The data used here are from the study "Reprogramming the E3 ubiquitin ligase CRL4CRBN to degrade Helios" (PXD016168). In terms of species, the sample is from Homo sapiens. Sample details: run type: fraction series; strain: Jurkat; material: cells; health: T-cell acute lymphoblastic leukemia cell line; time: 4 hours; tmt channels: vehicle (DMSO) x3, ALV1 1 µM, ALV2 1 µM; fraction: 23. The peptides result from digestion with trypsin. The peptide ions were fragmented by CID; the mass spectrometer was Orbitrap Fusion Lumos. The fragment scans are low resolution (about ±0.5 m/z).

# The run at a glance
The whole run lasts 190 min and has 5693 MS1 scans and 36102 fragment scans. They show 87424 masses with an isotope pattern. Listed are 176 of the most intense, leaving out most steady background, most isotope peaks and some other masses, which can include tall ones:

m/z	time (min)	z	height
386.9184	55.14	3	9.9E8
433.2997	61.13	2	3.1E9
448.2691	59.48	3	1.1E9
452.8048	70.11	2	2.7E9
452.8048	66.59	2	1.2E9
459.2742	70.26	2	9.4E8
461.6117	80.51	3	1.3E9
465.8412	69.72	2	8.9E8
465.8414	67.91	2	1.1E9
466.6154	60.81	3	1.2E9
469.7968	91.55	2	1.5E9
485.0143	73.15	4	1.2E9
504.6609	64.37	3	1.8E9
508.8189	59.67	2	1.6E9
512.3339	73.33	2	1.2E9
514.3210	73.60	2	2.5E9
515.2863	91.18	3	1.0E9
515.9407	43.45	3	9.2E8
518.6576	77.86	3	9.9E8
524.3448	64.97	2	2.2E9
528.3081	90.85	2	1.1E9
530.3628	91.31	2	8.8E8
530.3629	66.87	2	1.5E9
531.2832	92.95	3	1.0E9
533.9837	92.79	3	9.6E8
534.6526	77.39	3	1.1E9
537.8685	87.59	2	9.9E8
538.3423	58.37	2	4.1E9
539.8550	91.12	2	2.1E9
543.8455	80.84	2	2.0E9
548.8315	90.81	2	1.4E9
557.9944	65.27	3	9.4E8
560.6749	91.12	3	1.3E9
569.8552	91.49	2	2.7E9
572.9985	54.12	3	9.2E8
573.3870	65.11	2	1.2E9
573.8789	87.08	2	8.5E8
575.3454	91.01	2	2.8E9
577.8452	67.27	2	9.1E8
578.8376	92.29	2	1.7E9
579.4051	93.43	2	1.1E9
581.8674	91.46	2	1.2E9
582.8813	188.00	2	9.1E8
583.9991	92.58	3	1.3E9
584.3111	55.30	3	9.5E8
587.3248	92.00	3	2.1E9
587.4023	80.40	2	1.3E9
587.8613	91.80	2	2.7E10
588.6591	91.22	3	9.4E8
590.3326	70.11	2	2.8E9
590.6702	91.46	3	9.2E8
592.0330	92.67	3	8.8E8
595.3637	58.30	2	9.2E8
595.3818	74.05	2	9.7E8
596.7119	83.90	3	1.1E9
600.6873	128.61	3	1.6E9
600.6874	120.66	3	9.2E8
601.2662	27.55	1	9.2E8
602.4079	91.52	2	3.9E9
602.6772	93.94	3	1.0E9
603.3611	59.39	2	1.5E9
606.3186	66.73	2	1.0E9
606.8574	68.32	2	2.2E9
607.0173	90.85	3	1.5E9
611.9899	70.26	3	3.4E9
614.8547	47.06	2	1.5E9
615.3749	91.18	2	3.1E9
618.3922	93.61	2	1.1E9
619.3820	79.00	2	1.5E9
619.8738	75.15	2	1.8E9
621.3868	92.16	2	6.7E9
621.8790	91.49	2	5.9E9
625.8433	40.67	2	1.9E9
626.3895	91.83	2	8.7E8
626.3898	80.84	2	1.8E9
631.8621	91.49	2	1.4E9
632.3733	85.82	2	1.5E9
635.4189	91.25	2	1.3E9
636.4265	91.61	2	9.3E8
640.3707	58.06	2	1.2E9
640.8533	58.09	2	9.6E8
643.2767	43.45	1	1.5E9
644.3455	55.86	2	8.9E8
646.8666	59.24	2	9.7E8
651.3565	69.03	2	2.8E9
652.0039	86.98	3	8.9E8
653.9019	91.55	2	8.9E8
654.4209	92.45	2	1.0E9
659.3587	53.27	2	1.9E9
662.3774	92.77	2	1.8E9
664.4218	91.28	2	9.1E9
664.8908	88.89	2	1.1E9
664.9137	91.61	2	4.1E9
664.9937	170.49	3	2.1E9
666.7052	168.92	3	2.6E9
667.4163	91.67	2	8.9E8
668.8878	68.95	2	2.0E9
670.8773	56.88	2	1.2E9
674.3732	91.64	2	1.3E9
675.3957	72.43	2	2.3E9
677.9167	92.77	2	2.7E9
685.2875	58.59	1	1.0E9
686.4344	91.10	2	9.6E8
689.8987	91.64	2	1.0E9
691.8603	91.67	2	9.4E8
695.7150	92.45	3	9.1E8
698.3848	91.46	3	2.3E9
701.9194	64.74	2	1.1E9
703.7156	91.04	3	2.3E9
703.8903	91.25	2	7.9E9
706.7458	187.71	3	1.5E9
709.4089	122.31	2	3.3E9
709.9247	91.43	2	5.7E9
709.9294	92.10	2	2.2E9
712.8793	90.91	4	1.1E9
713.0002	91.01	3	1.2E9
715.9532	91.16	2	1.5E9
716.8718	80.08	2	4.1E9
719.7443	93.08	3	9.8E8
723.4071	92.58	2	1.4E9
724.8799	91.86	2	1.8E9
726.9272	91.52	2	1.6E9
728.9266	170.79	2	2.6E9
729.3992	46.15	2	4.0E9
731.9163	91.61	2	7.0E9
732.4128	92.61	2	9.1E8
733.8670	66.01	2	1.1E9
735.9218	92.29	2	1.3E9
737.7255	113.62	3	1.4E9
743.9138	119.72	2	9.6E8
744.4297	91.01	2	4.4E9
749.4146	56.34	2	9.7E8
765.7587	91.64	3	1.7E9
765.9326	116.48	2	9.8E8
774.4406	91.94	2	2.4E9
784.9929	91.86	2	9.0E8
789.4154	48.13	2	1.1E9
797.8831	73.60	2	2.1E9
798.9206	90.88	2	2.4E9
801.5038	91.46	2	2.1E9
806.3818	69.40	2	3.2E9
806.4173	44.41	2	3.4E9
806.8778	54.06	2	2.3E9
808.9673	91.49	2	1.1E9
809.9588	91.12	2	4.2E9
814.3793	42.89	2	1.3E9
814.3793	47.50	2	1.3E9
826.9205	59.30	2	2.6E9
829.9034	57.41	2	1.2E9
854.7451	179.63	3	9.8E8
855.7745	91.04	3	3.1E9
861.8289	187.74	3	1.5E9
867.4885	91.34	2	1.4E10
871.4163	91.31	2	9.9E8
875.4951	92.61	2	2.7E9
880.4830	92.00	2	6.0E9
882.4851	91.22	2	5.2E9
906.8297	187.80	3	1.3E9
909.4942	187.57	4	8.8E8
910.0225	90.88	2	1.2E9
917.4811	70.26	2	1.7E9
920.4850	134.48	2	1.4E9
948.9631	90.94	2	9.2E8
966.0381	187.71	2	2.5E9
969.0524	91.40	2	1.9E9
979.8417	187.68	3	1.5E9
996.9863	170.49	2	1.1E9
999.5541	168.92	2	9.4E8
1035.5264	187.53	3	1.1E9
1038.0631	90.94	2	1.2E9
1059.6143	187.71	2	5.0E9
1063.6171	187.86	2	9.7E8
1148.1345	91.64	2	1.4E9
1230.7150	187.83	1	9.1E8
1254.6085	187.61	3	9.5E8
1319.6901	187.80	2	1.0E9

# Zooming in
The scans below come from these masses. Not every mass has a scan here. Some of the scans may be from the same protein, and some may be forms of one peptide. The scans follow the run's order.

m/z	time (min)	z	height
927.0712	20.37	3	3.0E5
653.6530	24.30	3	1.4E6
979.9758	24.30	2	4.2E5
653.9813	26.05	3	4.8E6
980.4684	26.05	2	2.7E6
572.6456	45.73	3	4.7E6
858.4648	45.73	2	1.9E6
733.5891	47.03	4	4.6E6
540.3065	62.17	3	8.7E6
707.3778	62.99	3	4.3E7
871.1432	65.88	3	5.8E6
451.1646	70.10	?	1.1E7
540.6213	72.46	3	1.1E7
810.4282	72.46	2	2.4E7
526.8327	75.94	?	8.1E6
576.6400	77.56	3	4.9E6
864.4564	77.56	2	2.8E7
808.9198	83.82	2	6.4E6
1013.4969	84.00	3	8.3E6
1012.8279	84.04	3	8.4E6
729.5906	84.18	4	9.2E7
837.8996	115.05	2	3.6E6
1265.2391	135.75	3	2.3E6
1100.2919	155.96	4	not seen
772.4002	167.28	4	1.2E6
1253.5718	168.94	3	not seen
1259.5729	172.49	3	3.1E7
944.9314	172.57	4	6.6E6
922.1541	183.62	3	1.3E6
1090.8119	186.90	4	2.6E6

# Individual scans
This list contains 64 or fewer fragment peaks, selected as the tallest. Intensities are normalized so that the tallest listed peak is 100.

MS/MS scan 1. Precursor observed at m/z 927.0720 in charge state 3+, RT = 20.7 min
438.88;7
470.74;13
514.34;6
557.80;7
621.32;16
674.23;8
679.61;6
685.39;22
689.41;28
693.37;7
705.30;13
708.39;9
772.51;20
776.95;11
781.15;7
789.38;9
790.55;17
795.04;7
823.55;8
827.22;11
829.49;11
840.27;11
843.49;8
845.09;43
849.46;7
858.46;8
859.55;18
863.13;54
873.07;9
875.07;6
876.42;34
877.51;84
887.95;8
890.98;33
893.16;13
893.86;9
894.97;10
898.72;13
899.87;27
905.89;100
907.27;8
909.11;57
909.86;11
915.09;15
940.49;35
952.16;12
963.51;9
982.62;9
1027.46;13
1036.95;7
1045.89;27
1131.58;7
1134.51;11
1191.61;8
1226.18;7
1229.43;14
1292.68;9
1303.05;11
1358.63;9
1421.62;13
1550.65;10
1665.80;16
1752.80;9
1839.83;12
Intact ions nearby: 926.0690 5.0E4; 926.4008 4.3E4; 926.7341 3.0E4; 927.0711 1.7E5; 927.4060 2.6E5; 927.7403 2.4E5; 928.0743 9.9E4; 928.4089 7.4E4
Candidate: (tmt)-VSTGDTSPC(cam)GTEEDSSPASPM(ox)HER - very high, 99%
Fragment annotation: y5 685.39; y7 843.49; y8 940.49; y8(2+) 470.74; y9 1027.46; y9(2+) 514.34; y10(2+) 557.80; y12 1358.63; y14(2+) 795.04; y15(2+) 823.55; y17(2+) 952.16; y19(2+) 1045.89; y23(2+) 1226.18; b5 689.41; b6 790.55; b7 877.51; b9 1134.51; b10 1191.61; b11 1292.68; b12 1421.62; b13 1550.65; b14 1665.80; b15 1752.80; b15(2+) 876.42; b16 1839.83; b23(2+) 1303.05; y19-18(2+) 1036.95; b7-18 859.55; a7 849.46; b6-18 or y6 772.51

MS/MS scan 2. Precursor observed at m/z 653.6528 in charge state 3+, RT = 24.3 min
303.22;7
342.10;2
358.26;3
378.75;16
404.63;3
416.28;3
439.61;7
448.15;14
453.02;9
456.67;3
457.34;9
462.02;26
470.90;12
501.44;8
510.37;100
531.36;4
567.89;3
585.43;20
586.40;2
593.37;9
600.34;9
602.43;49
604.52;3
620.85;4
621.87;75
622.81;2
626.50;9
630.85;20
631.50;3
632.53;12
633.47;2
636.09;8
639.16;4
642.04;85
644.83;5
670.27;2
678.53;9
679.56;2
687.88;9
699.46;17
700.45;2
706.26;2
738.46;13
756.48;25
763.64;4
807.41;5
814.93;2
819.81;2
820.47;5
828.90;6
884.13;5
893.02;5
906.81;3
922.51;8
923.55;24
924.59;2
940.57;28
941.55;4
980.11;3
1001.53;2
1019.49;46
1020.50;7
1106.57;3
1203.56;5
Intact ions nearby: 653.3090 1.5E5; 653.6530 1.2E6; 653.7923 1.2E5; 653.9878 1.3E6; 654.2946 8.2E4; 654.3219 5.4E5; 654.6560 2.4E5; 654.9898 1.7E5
Candidate: (tmt)-QVQNGPSPDEM(ox)DIQR - very high, 99%
Fragment annotation: y2 303.22; y3 416.28; y4 531.36; y6 807.41; y8 1019.49; y8(2+) 510.37; y9 1106.57; y10 1203.56; y10(2+) 602.43; y11(2+) 630.85; y12(2+) 687.88; b1 358.26; b2 457.34; b3 585.43; b4 699.46; b5 756.48; b5(2+) 378.75; b7 940.57; b7(2+) 470.90; b13(2+) 828.90; b14(2+) 893.02; y8-18 1001.53; y8-18(2+) 501.44; y10-18(2+) 593.37; y11-18(2+) 621.87; b5-18 738.46; b7-17 923.55; b9-18(2+) 567.89; b10-18(2+) 632.53; y7(2+) or b7-18(2+) 462.02; b3 iso1 586.40; b4 iso1 700.45; b7-17 iso1 924.59; b7 iso1 941.55; y8 iso1 1020.50

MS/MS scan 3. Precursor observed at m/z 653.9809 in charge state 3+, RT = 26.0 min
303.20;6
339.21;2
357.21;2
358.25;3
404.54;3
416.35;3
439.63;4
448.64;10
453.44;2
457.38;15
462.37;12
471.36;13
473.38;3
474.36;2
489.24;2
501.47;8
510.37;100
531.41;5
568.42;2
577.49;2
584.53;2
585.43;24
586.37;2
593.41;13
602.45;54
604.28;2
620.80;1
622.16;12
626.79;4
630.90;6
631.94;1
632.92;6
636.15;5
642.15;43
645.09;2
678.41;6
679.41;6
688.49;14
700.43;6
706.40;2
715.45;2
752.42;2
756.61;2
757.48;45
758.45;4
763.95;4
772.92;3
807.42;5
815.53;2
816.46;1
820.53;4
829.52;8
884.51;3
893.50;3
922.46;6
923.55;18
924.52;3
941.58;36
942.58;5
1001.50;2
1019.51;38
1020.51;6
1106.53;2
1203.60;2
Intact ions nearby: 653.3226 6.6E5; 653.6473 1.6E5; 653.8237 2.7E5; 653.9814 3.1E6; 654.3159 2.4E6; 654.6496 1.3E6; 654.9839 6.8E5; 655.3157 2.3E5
Against scan 2, this peptide measures about 0.98 Da heavier. Shared peaks include scan 2's y4, y6, y8, y8(2+), y9, y10, y10(2+) and y11(2+).
Candidate: (tmt)-QVQN(deam)GPSPDEM(ox)DIQR - high, 95%
Fragment annotation: y2 303.20; y3 416.35; y4 531.41; y5 678.41; y6 807.42; y7 922.46; y8 1019.51; y8(2+) 510.37; y9 1106.53; y10 1203.60; y10(2+) 602.45; y11(2+) 630.90; y12(2+) 688.49; b1 358.25; b2 457.38; b3 585.43; b4 700.43; b5 757.48; b7 941.58; b7(2+) 471.36; b10(2+) 642.15; b12(2+) 772.92; b13(2+) 829.52; b14(2+) 893.50; y10-18(2+) 593.41; b7-18 923.55; b10-18(2+) 632.92; b12-18(2+) 763.95; b13-18(2+) 820.53; b14-18(2+) 884.51; y11-18(2+) or y11-17(2+) 622.16; b3 iso1 586.37; b5 iso1 758.45; b7 iso1 942.58; y8 iso1 1020.51

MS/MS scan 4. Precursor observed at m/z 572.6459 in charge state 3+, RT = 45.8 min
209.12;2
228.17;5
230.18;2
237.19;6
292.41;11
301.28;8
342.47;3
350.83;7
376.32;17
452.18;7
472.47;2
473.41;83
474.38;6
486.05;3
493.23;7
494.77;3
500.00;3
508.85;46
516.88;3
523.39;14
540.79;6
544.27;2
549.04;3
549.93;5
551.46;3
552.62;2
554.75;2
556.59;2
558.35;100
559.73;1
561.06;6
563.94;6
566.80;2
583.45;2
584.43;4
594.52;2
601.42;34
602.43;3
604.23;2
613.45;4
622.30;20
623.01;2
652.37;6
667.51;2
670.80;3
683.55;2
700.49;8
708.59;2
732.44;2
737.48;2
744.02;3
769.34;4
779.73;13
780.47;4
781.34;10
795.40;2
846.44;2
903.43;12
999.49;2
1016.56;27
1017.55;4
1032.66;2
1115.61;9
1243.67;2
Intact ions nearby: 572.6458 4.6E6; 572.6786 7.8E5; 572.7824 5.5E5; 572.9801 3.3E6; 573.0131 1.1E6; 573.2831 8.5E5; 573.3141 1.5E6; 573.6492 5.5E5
Candidate: (tmt)-EDEENGLVQPK(tmt) - very high, 99%
Fragment annotation: y1 376.32; y2 473.41; y2(2+) 237.19; y3 601.42; y3(2+) 301.28; y4 700.49; y4(2+) 350.83; b5 846.44; b6 903.43; b6(2+) 452.18; b7 1016.56; b7(2+) 508.85; b8 1115.61; b8(2+) 558.35; b9 1243.67; y3-17 584.43; y3-18(2+) 292.41; b9(2+) or y9(2+) 622.30; y3 iso1 602.43; b7 iso1 1017.55

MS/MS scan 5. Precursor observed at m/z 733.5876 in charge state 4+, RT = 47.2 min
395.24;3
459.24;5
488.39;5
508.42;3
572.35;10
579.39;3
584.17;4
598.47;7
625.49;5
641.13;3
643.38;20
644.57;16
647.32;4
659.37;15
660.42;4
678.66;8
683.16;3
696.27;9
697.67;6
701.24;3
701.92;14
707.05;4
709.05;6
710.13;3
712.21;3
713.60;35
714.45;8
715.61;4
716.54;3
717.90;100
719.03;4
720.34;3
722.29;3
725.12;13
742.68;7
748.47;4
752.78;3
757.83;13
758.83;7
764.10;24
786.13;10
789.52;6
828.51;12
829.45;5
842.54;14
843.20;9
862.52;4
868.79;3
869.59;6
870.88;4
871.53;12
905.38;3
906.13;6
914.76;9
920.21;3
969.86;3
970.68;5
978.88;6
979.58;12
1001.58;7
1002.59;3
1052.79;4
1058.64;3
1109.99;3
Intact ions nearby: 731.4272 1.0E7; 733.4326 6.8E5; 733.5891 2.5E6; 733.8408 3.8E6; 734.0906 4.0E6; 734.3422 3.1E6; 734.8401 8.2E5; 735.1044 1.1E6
Candidate: (tmt)-GGSLDINDGHC(cam)GTGLGSEM(ox)NAALM(ox)HR - very high, 99%
Fragment annotation: y3 459.24; y4 572.35; y5 643.38; y6 714.45; y7 828.51; b5 659.37; b8 1001.58; b9 1058.64; b13(2+) 757.83; b14(2+) 786.13; b15(2+) 842.54; b17(2+) 914.76; b5 iso1 660.42; y6 iso1 715.61; y7 iso1 829.45; b8 iso1 1002.59

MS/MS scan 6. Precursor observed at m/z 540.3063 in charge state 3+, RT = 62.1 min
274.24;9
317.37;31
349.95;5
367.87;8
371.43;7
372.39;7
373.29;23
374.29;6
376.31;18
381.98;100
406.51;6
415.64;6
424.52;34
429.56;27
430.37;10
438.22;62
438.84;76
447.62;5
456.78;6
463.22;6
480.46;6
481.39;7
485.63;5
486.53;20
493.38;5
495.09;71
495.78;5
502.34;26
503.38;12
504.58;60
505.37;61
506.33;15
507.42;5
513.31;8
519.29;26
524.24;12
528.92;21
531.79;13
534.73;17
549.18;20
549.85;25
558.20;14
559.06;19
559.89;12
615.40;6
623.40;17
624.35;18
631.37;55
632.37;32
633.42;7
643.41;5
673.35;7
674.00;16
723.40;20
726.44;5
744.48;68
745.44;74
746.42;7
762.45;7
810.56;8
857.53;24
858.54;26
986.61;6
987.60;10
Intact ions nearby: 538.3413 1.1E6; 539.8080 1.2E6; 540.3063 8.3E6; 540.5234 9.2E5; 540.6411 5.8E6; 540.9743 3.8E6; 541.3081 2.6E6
Candidate: M(ox)K(tmt)QEILEEVVR - very high, 99%
Fragment annotation: y2 274.24; y3 373.29; y4 502.34; y5 631.37; y6 744.48; y7 857.53; y8 986.61; y9(2+) 558.20; b2 505.37; b3 633.42; b3(2+) 317.37; b4 762.45; b4(2+) 381.98; b5(2+) 438.22; b6(2+) 495.09; b9(2+) 673.35; y6-18 726.44; b4-17 745.44; b5-17 858.54; y7(2+) or b5-18(2+) 429.56; precursor-18(3+) 534.73; y3 iso1 374.29; y4 iso1 503.38; b2 iso1 506.33; b4-17 iso1 746.42

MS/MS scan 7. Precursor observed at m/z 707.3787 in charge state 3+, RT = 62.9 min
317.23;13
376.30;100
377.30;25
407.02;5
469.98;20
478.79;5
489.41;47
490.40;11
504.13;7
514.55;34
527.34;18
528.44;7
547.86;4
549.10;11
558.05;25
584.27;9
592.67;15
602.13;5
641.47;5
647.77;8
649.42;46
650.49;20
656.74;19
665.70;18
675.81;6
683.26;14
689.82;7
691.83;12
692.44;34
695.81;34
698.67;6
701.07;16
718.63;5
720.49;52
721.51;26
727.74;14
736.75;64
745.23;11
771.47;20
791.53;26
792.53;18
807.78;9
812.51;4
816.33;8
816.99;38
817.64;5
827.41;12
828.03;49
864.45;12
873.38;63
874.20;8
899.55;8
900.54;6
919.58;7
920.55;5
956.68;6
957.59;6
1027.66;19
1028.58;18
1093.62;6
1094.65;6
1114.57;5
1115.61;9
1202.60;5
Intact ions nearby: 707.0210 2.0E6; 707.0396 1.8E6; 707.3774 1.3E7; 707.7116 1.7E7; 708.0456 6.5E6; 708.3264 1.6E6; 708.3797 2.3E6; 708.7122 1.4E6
Candidate: (tmt)-SPLGGGGGSGASSQAAC(cam)LK(tmt) - very high, 99%
Fragment annotation: y1 376.30; y2 489.41; y3 649.42; y4 720.49; y5 791.53; y6 919.58; y8 1093.62; y12(2+) 683.26; b1 317.23; b3 527.34; b4 584.27; b5 641.47; b8 812.51; b9 899.55; b10 956.68; b10(2+) 478.79; b11 1027.66; b11(2+) 514.55; b12 1114.57; b12(2+) 558.05; b14(2+) 665.70; b15(2+) 701.07; b16(2+) 736.75; b17(2+) 816.33; b18(2+) 873.38; b10-18(2+) 469.98; b12-18(2+) 549.10; b15-18(2+) 691.83; y1 iso1 377.30; y2 iso1 490.40; b3 iso1 528.44; y3 iso1 650.49; y4 iso1 721.51; b9 iso1 900.54; y6 iso1 920.55

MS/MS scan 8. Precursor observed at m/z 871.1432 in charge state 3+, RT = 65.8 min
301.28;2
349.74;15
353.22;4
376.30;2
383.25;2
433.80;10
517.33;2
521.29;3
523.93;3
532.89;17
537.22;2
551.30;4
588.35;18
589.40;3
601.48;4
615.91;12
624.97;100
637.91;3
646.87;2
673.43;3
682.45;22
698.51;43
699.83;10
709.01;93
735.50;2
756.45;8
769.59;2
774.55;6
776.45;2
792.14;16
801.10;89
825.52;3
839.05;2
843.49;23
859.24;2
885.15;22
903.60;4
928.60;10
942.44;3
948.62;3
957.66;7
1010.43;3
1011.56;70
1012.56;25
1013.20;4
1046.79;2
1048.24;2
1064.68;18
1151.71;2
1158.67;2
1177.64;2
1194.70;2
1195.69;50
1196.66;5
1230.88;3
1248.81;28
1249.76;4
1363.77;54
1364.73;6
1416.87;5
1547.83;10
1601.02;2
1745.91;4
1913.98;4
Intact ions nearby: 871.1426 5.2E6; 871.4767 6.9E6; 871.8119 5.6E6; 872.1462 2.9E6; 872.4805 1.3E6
Candidate: (tmt)-ESAAPASPAPSPAPSPTPAPPQK(tmt) - very high, 99%
Fragment annotation: y1 376.30; y3 601.48; y3(2+) 301.28; y4 698.51; y4(2+) 349.74; y5 769.59; y6(2+) 433.80; y8 1064.68; y8(2+) 532.89; y9 1151.71; y10 1248.81; y10(2+) 624.97; y12 1416.87; y12(2+) 709.01; y14 1601.02; y14(2+) 801.10; y16(2+) 885.15; y17(2+) 928.60; y20(2+) 1048.24; b3 517.33; b4 588.35; b6 756.45; b7 843.49; b9 1011.56; b11 1195.69; b12(2+) 646.87; b13 1363.77; b13(2+) 682.45; b15 1547.83; b15(2+) 774.55; b17 1745.91; b19 1913.98; b19(2+) 957.66; y10-18 1230.88; y10-18(2+) 615.91; y12-18(2+) 699.83; y14-18(2+) 792.14; b7-18 825.52; b11-18 1177.64; b12-18(2+) 637.91; b13-18(2+) 673.43; b19-18(2+) 948.62; b11 iso1 1196.66; y10 iso1 1249.76; b13 iso1 1364.73

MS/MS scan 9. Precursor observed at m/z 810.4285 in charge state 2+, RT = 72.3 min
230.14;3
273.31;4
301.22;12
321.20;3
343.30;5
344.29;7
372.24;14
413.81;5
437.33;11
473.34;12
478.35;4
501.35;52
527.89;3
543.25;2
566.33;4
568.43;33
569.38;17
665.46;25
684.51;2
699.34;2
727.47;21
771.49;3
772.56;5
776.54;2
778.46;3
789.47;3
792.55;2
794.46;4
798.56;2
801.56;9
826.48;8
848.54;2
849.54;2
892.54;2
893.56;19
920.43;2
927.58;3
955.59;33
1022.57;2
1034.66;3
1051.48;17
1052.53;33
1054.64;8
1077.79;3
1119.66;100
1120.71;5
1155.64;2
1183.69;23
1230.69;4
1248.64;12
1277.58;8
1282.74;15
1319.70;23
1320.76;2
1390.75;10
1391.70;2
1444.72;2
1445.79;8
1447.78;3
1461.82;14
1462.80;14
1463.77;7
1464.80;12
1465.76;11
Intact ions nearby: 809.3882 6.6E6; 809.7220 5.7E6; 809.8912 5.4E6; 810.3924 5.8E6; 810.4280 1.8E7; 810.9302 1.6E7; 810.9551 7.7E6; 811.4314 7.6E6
Candidate: (tmt)-AAEPEVEVEVYR - very high, 99%
Fragment annotation: y3 437.33; y4 566.33; y5 665.46; y6 794.46; y7 893.56; y9 1119.66; y10 1248.64; y11 1319.70; b1 301.22; b2 372.24; b3 501.35; b5 727.47; b6 826.48; b7 955.59; b8 1054.64; b9 1183.69; b10 1282.74; b11 1445.79; y2-17 321.20; y10-18 1230.69; a1 273.31; a2 344.29; a3 473.34; a7 927.58; precursor-18(2+) 801.56; y9 iso1 1120.71; y11 iso1 1320.76

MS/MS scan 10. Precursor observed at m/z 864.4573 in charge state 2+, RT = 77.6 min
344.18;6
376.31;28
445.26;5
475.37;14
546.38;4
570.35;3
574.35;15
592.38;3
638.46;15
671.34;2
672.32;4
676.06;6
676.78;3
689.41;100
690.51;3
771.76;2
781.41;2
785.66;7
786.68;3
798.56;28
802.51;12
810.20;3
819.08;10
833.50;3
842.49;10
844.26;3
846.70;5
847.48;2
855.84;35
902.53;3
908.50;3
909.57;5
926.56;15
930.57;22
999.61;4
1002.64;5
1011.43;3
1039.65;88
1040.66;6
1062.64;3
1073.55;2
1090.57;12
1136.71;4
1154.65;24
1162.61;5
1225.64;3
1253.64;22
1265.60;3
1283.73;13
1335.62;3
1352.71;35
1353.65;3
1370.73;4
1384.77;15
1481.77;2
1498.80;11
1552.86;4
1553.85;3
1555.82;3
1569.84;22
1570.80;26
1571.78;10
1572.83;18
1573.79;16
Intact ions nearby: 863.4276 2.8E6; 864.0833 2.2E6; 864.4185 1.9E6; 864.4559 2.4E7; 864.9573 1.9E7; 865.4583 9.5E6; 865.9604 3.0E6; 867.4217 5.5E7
Candidate: (tmt)-NTEDLQC(cam)YVK(tmt) - very high, 99%
Fragment annotation: y1 376.31; y2 475.37; y3 638.46; y4 798.56; y5 926.56; y6 1039.65; y7 1154.65; y8 1283.73; y9 1384.77; b1 344.18; b2 445.26; b3 574.35; b4 689.41; b5 802.51; b6 930.57; b7 1090.57; b8 1253.64; b9 1352.71; y4-17 781.41; y5-18 908.50; y5-17 909.57; y7-18 1136.71; y8-18 1265.60; b4-18 671.34; b4-17 672.32; b7-17 1073.55; b9-17 1335.62; a3 546.38; a6 902.53; a7 1062.64; a8 1225.64; precursor-18(2+) 855.84; b4 iso1 690.51; y6 iso1 1040.66; b9 iso1 1353.65

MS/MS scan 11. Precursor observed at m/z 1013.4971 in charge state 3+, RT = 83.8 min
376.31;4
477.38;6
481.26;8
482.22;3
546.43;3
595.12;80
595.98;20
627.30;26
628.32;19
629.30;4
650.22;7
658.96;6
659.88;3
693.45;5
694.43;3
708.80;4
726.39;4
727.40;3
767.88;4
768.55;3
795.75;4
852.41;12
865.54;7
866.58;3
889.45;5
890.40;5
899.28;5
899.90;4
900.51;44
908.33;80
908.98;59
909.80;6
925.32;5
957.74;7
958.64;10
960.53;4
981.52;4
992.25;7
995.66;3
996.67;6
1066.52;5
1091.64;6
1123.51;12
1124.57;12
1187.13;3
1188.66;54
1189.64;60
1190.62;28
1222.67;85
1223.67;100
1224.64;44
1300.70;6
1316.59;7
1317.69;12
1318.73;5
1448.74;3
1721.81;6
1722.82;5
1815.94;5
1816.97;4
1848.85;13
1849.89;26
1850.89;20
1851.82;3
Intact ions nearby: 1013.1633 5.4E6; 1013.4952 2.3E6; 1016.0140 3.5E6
Candidate: (tmt)-SEGQEESFVPQSSVQPPEGDSETK(tmt) as its M+2 isotope - high, 90%; alternatively (tmt)-SEGQEESFVPQ(deam)SSVQPPEGDSETK(tmt) as its M+1 isotope - very low, 5%
The extra dalton could be deamidation or an isotope peak.
Fragment annotation (best match): y1 376.31; y2 477.38; y4 693.45; y6 865.54; y8 1091.64; y8(2+) 546.43; y9 1188.66; y9(2+) 595.12; y10 1316.59; y10(2+) 658.96; y15(2+) 908.33; y16(2+) 957.74; b6 889.45; b8 1123.51; b9 1222.67; b12(2+) 767.88; b15 1848.85; y6 iso1 866.58

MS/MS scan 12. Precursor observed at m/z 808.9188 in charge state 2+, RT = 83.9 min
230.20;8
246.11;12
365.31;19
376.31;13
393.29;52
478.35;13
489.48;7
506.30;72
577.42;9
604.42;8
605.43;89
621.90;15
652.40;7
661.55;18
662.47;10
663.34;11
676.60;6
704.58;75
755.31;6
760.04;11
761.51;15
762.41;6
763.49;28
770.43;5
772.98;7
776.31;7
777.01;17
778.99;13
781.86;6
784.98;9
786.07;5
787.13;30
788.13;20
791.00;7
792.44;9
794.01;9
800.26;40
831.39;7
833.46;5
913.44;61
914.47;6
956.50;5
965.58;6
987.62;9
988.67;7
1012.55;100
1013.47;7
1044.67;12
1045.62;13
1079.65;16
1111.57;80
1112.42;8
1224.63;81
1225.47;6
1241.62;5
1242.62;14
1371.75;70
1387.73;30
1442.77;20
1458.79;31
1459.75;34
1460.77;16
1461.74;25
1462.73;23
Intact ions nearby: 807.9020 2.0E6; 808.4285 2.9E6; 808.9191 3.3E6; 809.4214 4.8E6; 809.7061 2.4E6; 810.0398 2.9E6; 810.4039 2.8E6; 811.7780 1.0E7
Candidate: (tmt)-YLVVTC(cam)NYEAR - very high, 99%
Fragment annotation: y2 246.11; y5 652.40; y7 913.44; y8 1012.55; y9 1111.57; y10 1224.63; b1 393.29; b2 506.30; b3 605.43; b4 704.58; b6 965.58; b7 1079.65; b8 1242.62; b9 1371.75; b10 1442.77; a1 365.31; a2 478.35; a3 577.42; a4 676.60; precursor-18(2+) 800.26; y7 iso1 914.47; y8 iso1 1013.47; y9 iso1 1112.42; y10 iso1 1225.47

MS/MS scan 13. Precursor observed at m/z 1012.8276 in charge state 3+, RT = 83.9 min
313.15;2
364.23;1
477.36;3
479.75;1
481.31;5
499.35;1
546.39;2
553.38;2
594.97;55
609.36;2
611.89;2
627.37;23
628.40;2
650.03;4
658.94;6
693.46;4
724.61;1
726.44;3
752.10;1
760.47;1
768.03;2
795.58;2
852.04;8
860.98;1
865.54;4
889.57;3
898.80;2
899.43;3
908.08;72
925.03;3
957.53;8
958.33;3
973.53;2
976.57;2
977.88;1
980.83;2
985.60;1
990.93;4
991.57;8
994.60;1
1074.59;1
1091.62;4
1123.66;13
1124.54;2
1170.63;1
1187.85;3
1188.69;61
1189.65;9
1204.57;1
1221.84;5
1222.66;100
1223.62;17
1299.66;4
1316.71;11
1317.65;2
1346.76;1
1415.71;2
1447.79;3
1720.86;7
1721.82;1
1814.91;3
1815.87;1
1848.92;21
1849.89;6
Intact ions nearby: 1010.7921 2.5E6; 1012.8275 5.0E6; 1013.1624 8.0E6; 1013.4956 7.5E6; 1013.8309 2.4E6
Candidate: (tmt)-SEGQEESFVPQSSVQPPEGDSETK(tmt) - very high, 99%
Fragment annotation: y2 477.36; y4 693.46; y6 865.54; y7 994.60; y8 1091.62; y9 1188.69; y9(2+) 594.97; y10 1316.71; y10(2+) 658.94; y13(2+) 795.58; y15 1814.91; y15(2+) 908.08; y16(2+) 957.53; b5 760.47; b6 889.57; b8 1123.66; b9 1222.66; b9(2+) 611.89; b11 1447.79; b12(2+) 768.03; b14 1720.86; b15 1848.92; b15(2+) 925.03; y10-17 1299.66; b14-18(2+) 852.04; b8 iso1 1124.54; y9 iso1 1189.65; b9 iso1 1223.62; y10 iso1 1317.65; b14 iso1 1721.82; y15 iso1 1815.87; b15 iso1 1849.89

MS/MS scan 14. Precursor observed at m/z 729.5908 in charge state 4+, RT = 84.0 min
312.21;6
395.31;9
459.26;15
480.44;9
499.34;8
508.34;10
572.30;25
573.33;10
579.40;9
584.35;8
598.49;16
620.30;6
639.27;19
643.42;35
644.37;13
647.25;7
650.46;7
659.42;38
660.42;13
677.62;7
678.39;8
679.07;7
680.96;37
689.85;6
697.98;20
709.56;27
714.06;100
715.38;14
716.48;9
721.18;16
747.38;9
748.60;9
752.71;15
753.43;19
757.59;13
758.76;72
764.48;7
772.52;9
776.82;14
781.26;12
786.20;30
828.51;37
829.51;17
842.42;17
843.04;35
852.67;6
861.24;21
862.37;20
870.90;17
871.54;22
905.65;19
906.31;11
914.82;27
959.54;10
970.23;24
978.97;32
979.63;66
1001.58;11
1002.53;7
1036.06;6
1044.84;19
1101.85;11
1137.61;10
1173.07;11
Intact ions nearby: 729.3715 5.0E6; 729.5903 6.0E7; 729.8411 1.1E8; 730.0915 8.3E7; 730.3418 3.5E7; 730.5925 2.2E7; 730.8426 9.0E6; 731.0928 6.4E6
Against scan 5, the neutral mass is about 15.99 Da lighter. Recurring here: scan 5's b8, b13(2+), b14(2+), b15(2+), y3, y4, y5 and y7.
Candidate: (tmt)-GGSLDINDGHC(cam)GTGLGSEMNAALM(ox)HR - very high, 99%
Fragment annotation: y2 312.21; y3 459.26; y4 572.30; y5 643.42; y7 828.51; y8 959.54; y8(2+) 480.44; y15(2+) 781.26; y16(2+) 861.24; y17(3+) 620.30; y18(3+) 639.27; y19(3+) 677.62; b5 659.42; b6 772.52; b8 1001.58; b10(2+) 598.49; b11(2+) 678.39; b13(2+) 757.59; b14(2+) 786.20; b15(2+) 842.42; b16(2+) 870.90; b18(2+) 978.97; b19(2+) 1044.84; b20(2+) 1101.85; b17-18(2+) 905.65; b18-18(2+) 970.23; b17(2+) or b25(3+) 914.82; y4 iso1 573.33; y5 iso1 644.37; b5 iso1 660.42; y7 iso1 829.51; b8 iso1 1002.53

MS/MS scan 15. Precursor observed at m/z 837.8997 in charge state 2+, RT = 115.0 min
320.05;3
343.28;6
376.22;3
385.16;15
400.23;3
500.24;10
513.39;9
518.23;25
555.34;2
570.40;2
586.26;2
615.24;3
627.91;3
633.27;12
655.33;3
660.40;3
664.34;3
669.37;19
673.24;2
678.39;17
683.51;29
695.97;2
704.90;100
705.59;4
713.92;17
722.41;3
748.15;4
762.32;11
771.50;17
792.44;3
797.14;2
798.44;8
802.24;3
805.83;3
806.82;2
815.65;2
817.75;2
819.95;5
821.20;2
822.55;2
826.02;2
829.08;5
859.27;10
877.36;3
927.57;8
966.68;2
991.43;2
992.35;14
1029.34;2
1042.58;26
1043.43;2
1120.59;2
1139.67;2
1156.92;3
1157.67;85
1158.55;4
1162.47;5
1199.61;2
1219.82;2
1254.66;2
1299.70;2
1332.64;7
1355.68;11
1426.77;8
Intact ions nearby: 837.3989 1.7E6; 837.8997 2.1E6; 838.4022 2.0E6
Candidate: (tmt)-LGLGIDEDDPTADD - very high, 99%
Fragment annotation: y3 320.05; y5 518.23; y6 633.27; y7 748.15; y8 877.36; y9 992.35; y11 1162.47; y13 1332.64; b1 343.28; b2 400.23; b3 513.39; b4 570.40; b5 683.51; b6 798.44; b7 927.57; b8 1042.58; b9 1157.67; b10 1254.66; b11 1355.68; b12 1426.77; y5-18 500.24; y6-18 615.24; y8-18 859.27; precursor-18(2+) 829.08; b8 iso1 1043.43; b9 iso1 1158.55

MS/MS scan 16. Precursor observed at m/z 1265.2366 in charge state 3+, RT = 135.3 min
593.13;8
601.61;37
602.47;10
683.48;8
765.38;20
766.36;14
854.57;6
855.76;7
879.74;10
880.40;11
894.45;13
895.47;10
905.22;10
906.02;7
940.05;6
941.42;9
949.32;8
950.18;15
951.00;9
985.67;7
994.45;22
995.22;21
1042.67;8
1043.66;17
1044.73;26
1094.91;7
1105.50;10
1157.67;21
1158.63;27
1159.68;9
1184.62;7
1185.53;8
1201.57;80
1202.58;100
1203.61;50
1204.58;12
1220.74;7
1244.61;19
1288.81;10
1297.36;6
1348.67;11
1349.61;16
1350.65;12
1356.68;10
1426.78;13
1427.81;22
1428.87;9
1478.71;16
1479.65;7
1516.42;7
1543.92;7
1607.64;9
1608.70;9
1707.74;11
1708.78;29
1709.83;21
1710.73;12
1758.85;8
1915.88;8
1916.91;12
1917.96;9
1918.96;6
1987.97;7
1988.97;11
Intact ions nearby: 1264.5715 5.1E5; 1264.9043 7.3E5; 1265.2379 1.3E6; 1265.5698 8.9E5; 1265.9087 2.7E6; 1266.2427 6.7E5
Candidate: no reliable match

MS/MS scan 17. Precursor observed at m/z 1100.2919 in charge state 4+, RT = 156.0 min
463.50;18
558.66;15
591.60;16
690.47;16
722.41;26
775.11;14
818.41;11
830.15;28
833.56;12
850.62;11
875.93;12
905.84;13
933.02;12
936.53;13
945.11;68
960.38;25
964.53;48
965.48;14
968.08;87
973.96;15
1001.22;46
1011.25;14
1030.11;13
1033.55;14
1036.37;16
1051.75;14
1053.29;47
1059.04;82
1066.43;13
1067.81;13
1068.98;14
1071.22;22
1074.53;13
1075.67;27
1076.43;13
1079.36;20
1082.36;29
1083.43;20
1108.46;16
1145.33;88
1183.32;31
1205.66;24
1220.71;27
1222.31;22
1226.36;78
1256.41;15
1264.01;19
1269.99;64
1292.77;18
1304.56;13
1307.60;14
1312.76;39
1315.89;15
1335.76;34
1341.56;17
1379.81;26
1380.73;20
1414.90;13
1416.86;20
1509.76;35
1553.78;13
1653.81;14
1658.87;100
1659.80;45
Candidate: (tmt)-SM(ox)IGEPTNFVHTAHVGSGDLFSGMNSVSSIQNQMQSK(tmt) as its M+1 isotope - low, 60%; alternatively (tmt)-SMIGEPTNFVHTAHVGSGDLFSGM(ox)NSVSSIQNQMQSK(tmt) as its M+1 isotope - very low, 25%
Positional isomers that this scan does not fully resolve.
Fragment annotation (best match): y4 722.41; y5 850.62; y6 964.53; y8 1205.66; y9 1292.77; y10 1379.81; y17(2+) 1051.75; y23(2+) 1315.89; b21(2+) 1222.31; b25(2+) 1416.86; b25(3+) 945.11; b26(3+) 973.96; b27(2+) 1509.76; b31(3+) 1145.33; b32(3+) 1183.32; b33(3+) 1226.36; b34(3+) 1269.99; b36(3+) 1341.56; y7-18 1074.53; b10-17 1304.56; y29(3+) or y18(2+) 1108.46; y6 iso1 965.48; y10 iso1 1380.73

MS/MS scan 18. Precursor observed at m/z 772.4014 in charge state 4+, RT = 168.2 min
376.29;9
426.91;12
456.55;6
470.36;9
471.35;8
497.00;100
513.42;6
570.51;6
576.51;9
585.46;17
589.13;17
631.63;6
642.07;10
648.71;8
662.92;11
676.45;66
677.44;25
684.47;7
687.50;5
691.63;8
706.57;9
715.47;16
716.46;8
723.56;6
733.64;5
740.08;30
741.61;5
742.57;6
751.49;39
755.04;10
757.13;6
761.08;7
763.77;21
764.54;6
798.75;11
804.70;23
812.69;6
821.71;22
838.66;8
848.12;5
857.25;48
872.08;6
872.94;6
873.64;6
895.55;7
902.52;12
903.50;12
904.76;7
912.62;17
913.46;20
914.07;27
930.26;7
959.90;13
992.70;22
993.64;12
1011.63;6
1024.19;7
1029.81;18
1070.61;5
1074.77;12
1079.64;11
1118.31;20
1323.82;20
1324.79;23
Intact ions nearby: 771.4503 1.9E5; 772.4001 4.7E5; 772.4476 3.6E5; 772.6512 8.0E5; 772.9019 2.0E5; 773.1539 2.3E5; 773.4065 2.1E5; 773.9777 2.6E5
Candidate: (tmt)-LQPFHSTELEDDAIYSVHVPAGLYR - very high, 99%
Fragment annotation: y6 676.45; y8 912.62; y9 1011.63; y11(2+) 631.63; y13(2+) 723.56; y15(2+) 838.66; y17(2+) 959.90; y18(2+) 1024.19; y19(2+) 1074.77; y20(2+) 1118.31; y23(3+) 872.94; b4 715.47; b5(2+) 426.91; b6(2+) 470.36; b8(2+) 585.46; b9(2+) 642.07; b10(2+) 706.57; b12(2+) 821.71; b13(2+) 857.25; b14(2+) 913.46; b19(3+) 804.70; y8-17 895.55; b13-18(2+) 848.12; b16-18(2+) 1029.81; a4 687.50; y6 iso1 677.44; b4 iso1 716.46

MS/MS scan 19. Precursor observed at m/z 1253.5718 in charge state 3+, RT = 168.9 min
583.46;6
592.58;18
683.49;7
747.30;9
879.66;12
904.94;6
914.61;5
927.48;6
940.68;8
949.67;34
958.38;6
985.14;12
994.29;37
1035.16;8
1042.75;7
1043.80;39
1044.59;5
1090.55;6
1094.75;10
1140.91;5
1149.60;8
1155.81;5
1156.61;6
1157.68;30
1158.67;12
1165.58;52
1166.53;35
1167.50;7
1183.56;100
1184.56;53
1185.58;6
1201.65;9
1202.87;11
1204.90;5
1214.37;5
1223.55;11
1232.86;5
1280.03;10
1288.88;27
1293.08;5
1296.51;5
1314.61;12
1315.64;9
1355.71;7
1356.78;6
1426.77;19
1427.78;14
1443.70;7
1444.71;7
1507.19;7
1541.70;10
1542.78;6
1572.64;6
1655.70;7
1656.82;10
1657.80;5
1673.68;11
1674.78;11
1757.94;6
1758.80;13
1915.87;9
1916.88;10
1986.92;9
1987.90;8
Candidate: (tmt)-LGLGIDEDDPTADDTSAAVTEEMPPLEGDDD(-h2o)TSR - very low, 25%; alternatively (tmt)-LGLGIDEDDPTADDTSAAVTEEMPPLEGD(-h2o)DDTSR - very low, 25%; alternatively (tmt)-LGLGIDEDDPTADDTSAAVTEEMPPLEGDD(-h2o)DTSR - very low, 25%; alternatively (tmt)-LGLGIDEDDPTADDTSAAVTEEMPPLEGDDDT(-h2o)SR - very low, 10%
Positional isomers that this scan does not fully resolve.
Fragment annotation (best match): y7 747.30; y11 1183.56; y11(2+) 592.58; y12 1314.61; y13 1443.70; y14 1572.64; y15 1673.68; y23(2+) 1202.87; b5 683.49; b7 927.48; b9 1157.68; b11 1355.71; b12 1426.77; b13 1541.70; b14 1656.82; b15 1757.94; b15(2+) 879.66; b17 1915.87; b18 1986.92; b18(2+) 994.29; b19(2+) 1043.80; b22(2+) 1223.55; b23(2+) 1288.88; y11-18 1165.58; y12-18 1296.51; y15-18 1655.70; b17-18(2+) 949.67; b18-18(2+) 985.14; b21-18(2+) 1149.60; y11-18 iso1 1166.53; y11 iso1 1184.56; y12 iso1 1315.64; b11 iso1 1356.78; b12 iso1 1427.78; y13 iso1 1444.71; b13 iso1 1542.78; b14 iso1 1657.80; y15 iso1 1674.78; b17 iso1 1916.88; b18 iso1 1987.90

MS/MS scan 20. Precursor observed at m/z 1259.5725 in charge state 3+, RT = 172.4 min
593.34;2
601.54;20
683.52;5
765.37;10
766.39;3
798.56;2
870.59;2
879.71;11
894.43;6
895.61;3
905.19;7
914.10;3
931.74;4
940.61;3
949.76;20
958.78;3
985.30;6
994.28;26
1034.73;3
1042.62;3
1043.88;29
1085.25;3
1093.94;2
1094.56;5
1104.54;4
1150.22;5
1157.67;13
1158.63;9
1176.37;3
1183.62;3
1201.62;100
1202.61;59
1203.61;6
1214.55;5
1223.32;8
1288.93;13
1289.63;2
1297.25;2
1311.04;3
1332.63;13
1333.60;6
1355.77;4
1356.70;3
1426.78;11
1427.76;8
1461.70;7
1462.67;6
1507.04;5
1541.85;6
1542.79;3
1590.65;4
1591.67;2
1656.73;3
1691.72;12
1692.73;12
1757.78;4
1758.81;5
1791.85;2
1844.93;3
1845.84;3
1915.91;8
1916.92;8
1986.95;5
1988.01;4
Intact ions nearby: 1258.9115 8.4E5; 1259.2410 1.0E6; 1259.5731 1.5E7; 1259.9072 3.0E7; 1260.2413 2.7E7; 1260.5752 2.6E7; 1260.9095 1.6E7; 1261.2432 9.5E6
Compared with scan 15, this peptide measures about 2101.91 Da heavier. Recurring here: that scan's b5, b6, b8, b9, b11 and b12.
Candidate: (tmt)-LGLGIDEDDPTADDTSAAVTEEMPPLEGDDDTSR - very high, 99%
Fragment annotation: y5 593.34; y7 765.37; y8 894.43; y10 1104.54; y11 1201.62; y11(2+) 601.54; y12 1332.63; y13 1461.70; y14 1590.65; y15 1691.72; b5 683.52; b6 798.56; b8 1042.62; b9 1157.67; b11 1355.77; b12 1426.78; b13 1541.85; b14 1656.73; b15(2+) 879.71; b16 1844.93; b17 1915.91; b18 1986.95; b18(2+) 994.28; b19(2+) 1043.88; b22(2+) 1223.32; b23(2+) 1288.93; y11-18 1183.62; b17-18(2+) 949.76; b19-18(2+) 1034.73; b20-18(2+) 1085.25; y7 iso1 766.39; y8 iso1 895.61; y11 iso1 1202.61; y12 iso1 1333.60; b11 iso1 1356.70; b12 iso1 1427.76; y13 iso1 1462.67; b13 iso1 1542.79; y14 iso1 1591.67; y15 iso1 1692.73; b16 iso1 1845.84; b17 iso1 1916.92; b18 iso1 1988.01

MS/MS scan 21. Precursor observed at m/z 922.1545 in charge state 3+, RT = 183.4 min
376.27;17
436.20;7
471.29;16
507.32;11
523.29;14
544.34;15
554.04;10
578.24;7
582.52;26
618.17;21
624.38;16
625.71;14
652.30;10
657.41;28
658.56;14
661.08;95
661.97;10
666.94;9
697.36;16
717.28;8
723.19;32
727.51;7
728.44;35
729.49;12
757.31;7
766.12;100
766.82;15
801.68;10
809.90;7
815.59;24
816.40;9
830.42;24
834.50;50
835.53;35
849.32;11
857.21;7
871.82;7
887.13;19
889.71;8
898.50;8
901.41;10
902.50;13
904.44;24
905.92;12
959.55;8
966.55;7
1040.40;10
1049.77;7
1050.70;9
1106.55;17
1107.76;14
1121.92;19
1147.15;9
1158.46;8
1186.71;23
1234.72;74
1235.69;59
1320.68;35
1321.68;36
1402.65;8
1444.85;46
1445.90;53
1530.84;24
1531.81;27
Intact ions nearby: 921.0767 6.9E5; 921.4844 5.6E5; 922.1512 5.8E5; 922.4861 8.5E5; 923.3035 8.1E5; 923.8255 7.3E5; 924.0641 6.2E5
Candidate: (tmt)-NSILASSGFGAPLPSSSQPLTFGSGR - very high, 99%
Fragment annotation: y4 376.27; y5 523.29; y6 624.38; y8 834.50; y10 1049.77; y13 1320.68; y13(2+) 661.08; y14(2+) 717.28; y15 1530.84; y15(2+) 766.12; y16(2+) 801.68; y17(2+) 830.42; b3 544.34; b4 657.41; b5 728.44; b6 815.59; b8 959.55; b9 1106.55; b9(2+) 554.04; b10(2+) 582.52; b11 1234.72; b13 1444.85; b13(2+) 723.19; b21(2+) 1121.92; b4 iso1 658.56; b5 iso1 729.49; b6 iso1 816.40; b11 iso1 1235.69; y13 iso1 1321.68; y15 iso1 1531.81

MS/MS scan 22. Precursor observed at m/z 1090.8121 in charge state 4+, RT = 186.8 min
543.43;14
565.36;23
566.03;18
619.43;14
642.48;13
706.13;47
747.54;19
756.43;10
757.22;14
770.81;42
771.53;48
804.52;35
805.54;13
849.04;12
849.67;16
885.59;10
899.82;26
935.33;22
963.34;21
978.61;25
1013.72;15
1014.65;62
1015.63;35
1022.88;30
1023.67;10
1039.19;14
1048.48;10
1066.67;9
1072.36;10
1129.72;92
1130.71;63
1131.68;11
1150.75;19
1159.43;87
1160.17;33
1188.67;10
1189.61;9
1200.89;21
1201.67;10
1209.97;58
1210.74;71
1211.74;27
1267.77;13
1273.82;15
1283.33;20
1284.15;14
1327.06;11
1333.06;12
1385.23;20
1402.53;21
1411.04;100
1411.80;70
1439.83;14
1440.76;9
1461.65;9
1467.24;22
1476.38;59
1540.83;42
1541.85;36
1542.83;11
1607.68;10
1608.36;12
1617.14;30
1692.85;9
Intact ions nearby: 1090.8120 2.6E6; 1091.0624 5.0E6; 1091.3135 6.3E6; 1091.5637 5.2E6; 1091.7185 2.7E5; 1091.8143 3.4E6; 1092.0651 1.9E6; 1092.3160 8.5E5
Candidate: (tmt)-TLVVQDEPVGGDTPASFTPYSTATGQTPLAPEVGGAENK(tmt) - very high, 99%
Fragment annotation: y3 619.43; y5 747.54; y6 804.52; y9 1129.72; y9(2+) 565.36; y12(2+) 706.13; y15(2+) 849.04; y16(2+) 899.82; y17(2+) 935.33; y21(2+) 1159.43; y22(2+) 1209.97; y23(2+) 1283.33; y24(2+) 1327.06; y27(2+) 1461.65; b3 543.43; b4 642.48; b6 885.59; b7 1014.65; b9 1210.74; b10 1267.77; b12 1439.83; b13 1540.83; b24(2+) 1333.06; y22-18(2+) or y10 1200.89; y26(2+) or y12 1411.04; y6 iso1 805.54; b7 iso1 1015.63; y9 iso1 1130.71; b9 iso1 1211.74; b12 iso1 1440.76; b13 iso1 1541.85

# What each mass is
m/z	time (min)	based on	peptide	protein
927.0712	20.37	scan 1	(tmt)-VSTGDTSPC(cam)GTEEDSSPASPM(ox)HER	KIAA0930
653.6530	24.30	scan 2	(tmt)-QVQNGPSPDEM(ox)DIQR	EVL
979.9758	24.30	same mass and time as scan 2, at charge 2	(tmt)-QVQNGPSPDEM(ox)DIQR	EVL
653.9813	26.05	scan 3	(tmt)-QVQN(deam)GPSPDEM(ox)DIQR	EVL
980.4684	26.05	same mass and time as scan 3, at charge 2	(tmt)-QVQN(deam)GPSPDEM(ox)DIQR	EVL
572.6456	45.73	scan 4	(tmt)-EDEENGLVQPK(tmt)	JADE3
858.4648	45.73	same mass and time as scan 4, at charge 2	(tmt)-EDEENGLVQPK(tmt)	JADE3
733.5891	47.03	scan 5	(tmt)-GGSLDINDGHC(cam)GTGLGSEM(ox)NAALM(ox)HR	GRAP2
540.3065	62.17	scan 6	M(ox)K(tmt)QEILEEVVR	EVL
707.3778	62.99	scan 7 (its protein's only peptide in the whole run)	(tmt)-SPLGGGGGSGASSQAAC(cam)LK(tmt)	MSL1 (rests on one peptide)
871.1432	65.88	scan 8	(tmt)-ESAAPASPAPSPAPSPTPAPPQK(tmt)	MAP7D1
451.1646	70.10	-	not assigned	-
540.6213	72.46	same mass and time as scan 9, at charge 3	(tmt)-AAEPEVEVEVYR	KIAA0930
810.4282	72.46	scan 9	(tmt)-AAEPEVEVEVYR	KIAA0930
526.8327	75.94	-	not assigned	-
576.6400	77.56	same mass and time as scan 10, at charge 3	(tmt)-NTEDLQC(cam)YVK(tmt)	JADE3
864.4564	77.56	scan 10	(tmt)-NTEDLQC(cam)YVK(tmt)	JADE3
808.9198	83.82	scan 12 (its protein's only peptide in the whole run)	(tmt)-YLVVTC(cam)NYEAR	POLI (rests on one peptide)
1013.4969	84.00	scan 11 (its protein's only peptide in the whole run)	(tmt)-SEGQEESFVPQSSVQPPEGDSETK(tmt) as its M+2 isotope	DCAF6 (rests on one peptide)
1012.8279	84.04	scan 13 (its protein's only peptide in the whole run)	(tmt)-SEGQEESFVPQSSVQPPEGDSETK(tmt)	DCAF6 (rests on one peptide)
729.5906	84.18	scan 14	(tmt)-GGSLDINDGHC(cam)GTGLGSEMNAALM(ox)HR	GRAP2
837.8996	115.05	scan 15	(tmt)-LGLGIDEDDPTADD	HSP90AA1
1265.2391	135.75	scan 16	not assigned	-
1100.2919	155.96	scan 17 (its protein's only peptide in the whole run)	(tmt)-SM(ox)IGEPTNFVHTAHVGSGDLFSGMNSVSSIQNQMQSK(tmt) as its M+1 isotope (site uncertain)	CDC42SE2 (rests on one peptide)
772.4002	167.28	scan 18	(tmt)-LQPFHSTELEDDAIYSVHVPAGLYR	GIT1
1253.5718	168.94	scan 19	(tmt)-LGLGIDEDDPTADDTSAAVTEEMPPLEGDDD(-h2o)TSR (only a guess)	HSP90AA1, if the peptide is right
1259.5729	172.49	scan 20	(tmt)-LGLGIDEDDPTADDTSAAVTEEMPPLEGDDDTSR	HSP90AA1
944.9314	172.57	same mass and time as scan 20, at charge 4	(tmt)-LGLGIDEDDPTADDTSAAVTEEMPPLEGDDDTSR	HSP90AA1
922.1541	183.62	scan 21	(tmt)-NSILASSGFGAPLPSSSQPLTFGSGR	KDM3B
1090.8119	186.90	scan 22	(tmt)-TLVVQDEPVGGDTPASFTPYSTATGQTPLAPEVGGAENK(tmt)	KDM3B

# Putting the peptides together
- Scans 1 and 9: 2 peptides of Uncharacterized protein KIAA0930 (KIAA0930, Q6ICG6). These scans cover residues 73-84 and 261-284 of its 404 residues.
- Scans 2, 3 and 6: 2 peptides of Ena/VASP-like protein (EVL, Q9UI08). These scans cover residues 124-138 and 383-393 of its 416 residues.
- Scans 4 and 10: 2 peptides of Protein Jade-3 (JADE3, Q92613). These scans cover residues 451-461 and 726-735 of its 823 residues.
- Scans 15 and 20: 2 peptides of Heat shock protein HSP 90-alpha (HSP90AA1, P07900). These scans cover residues 694-727 of its 732 residues. Scan 19 may belong here too.
- Scans 21 and 22: 2 peptides of Lysine-specific demethylase 3B (KDM3B, Q7LBC6). These scans cover residues 366-404 and 464-489 of its 1761 residues.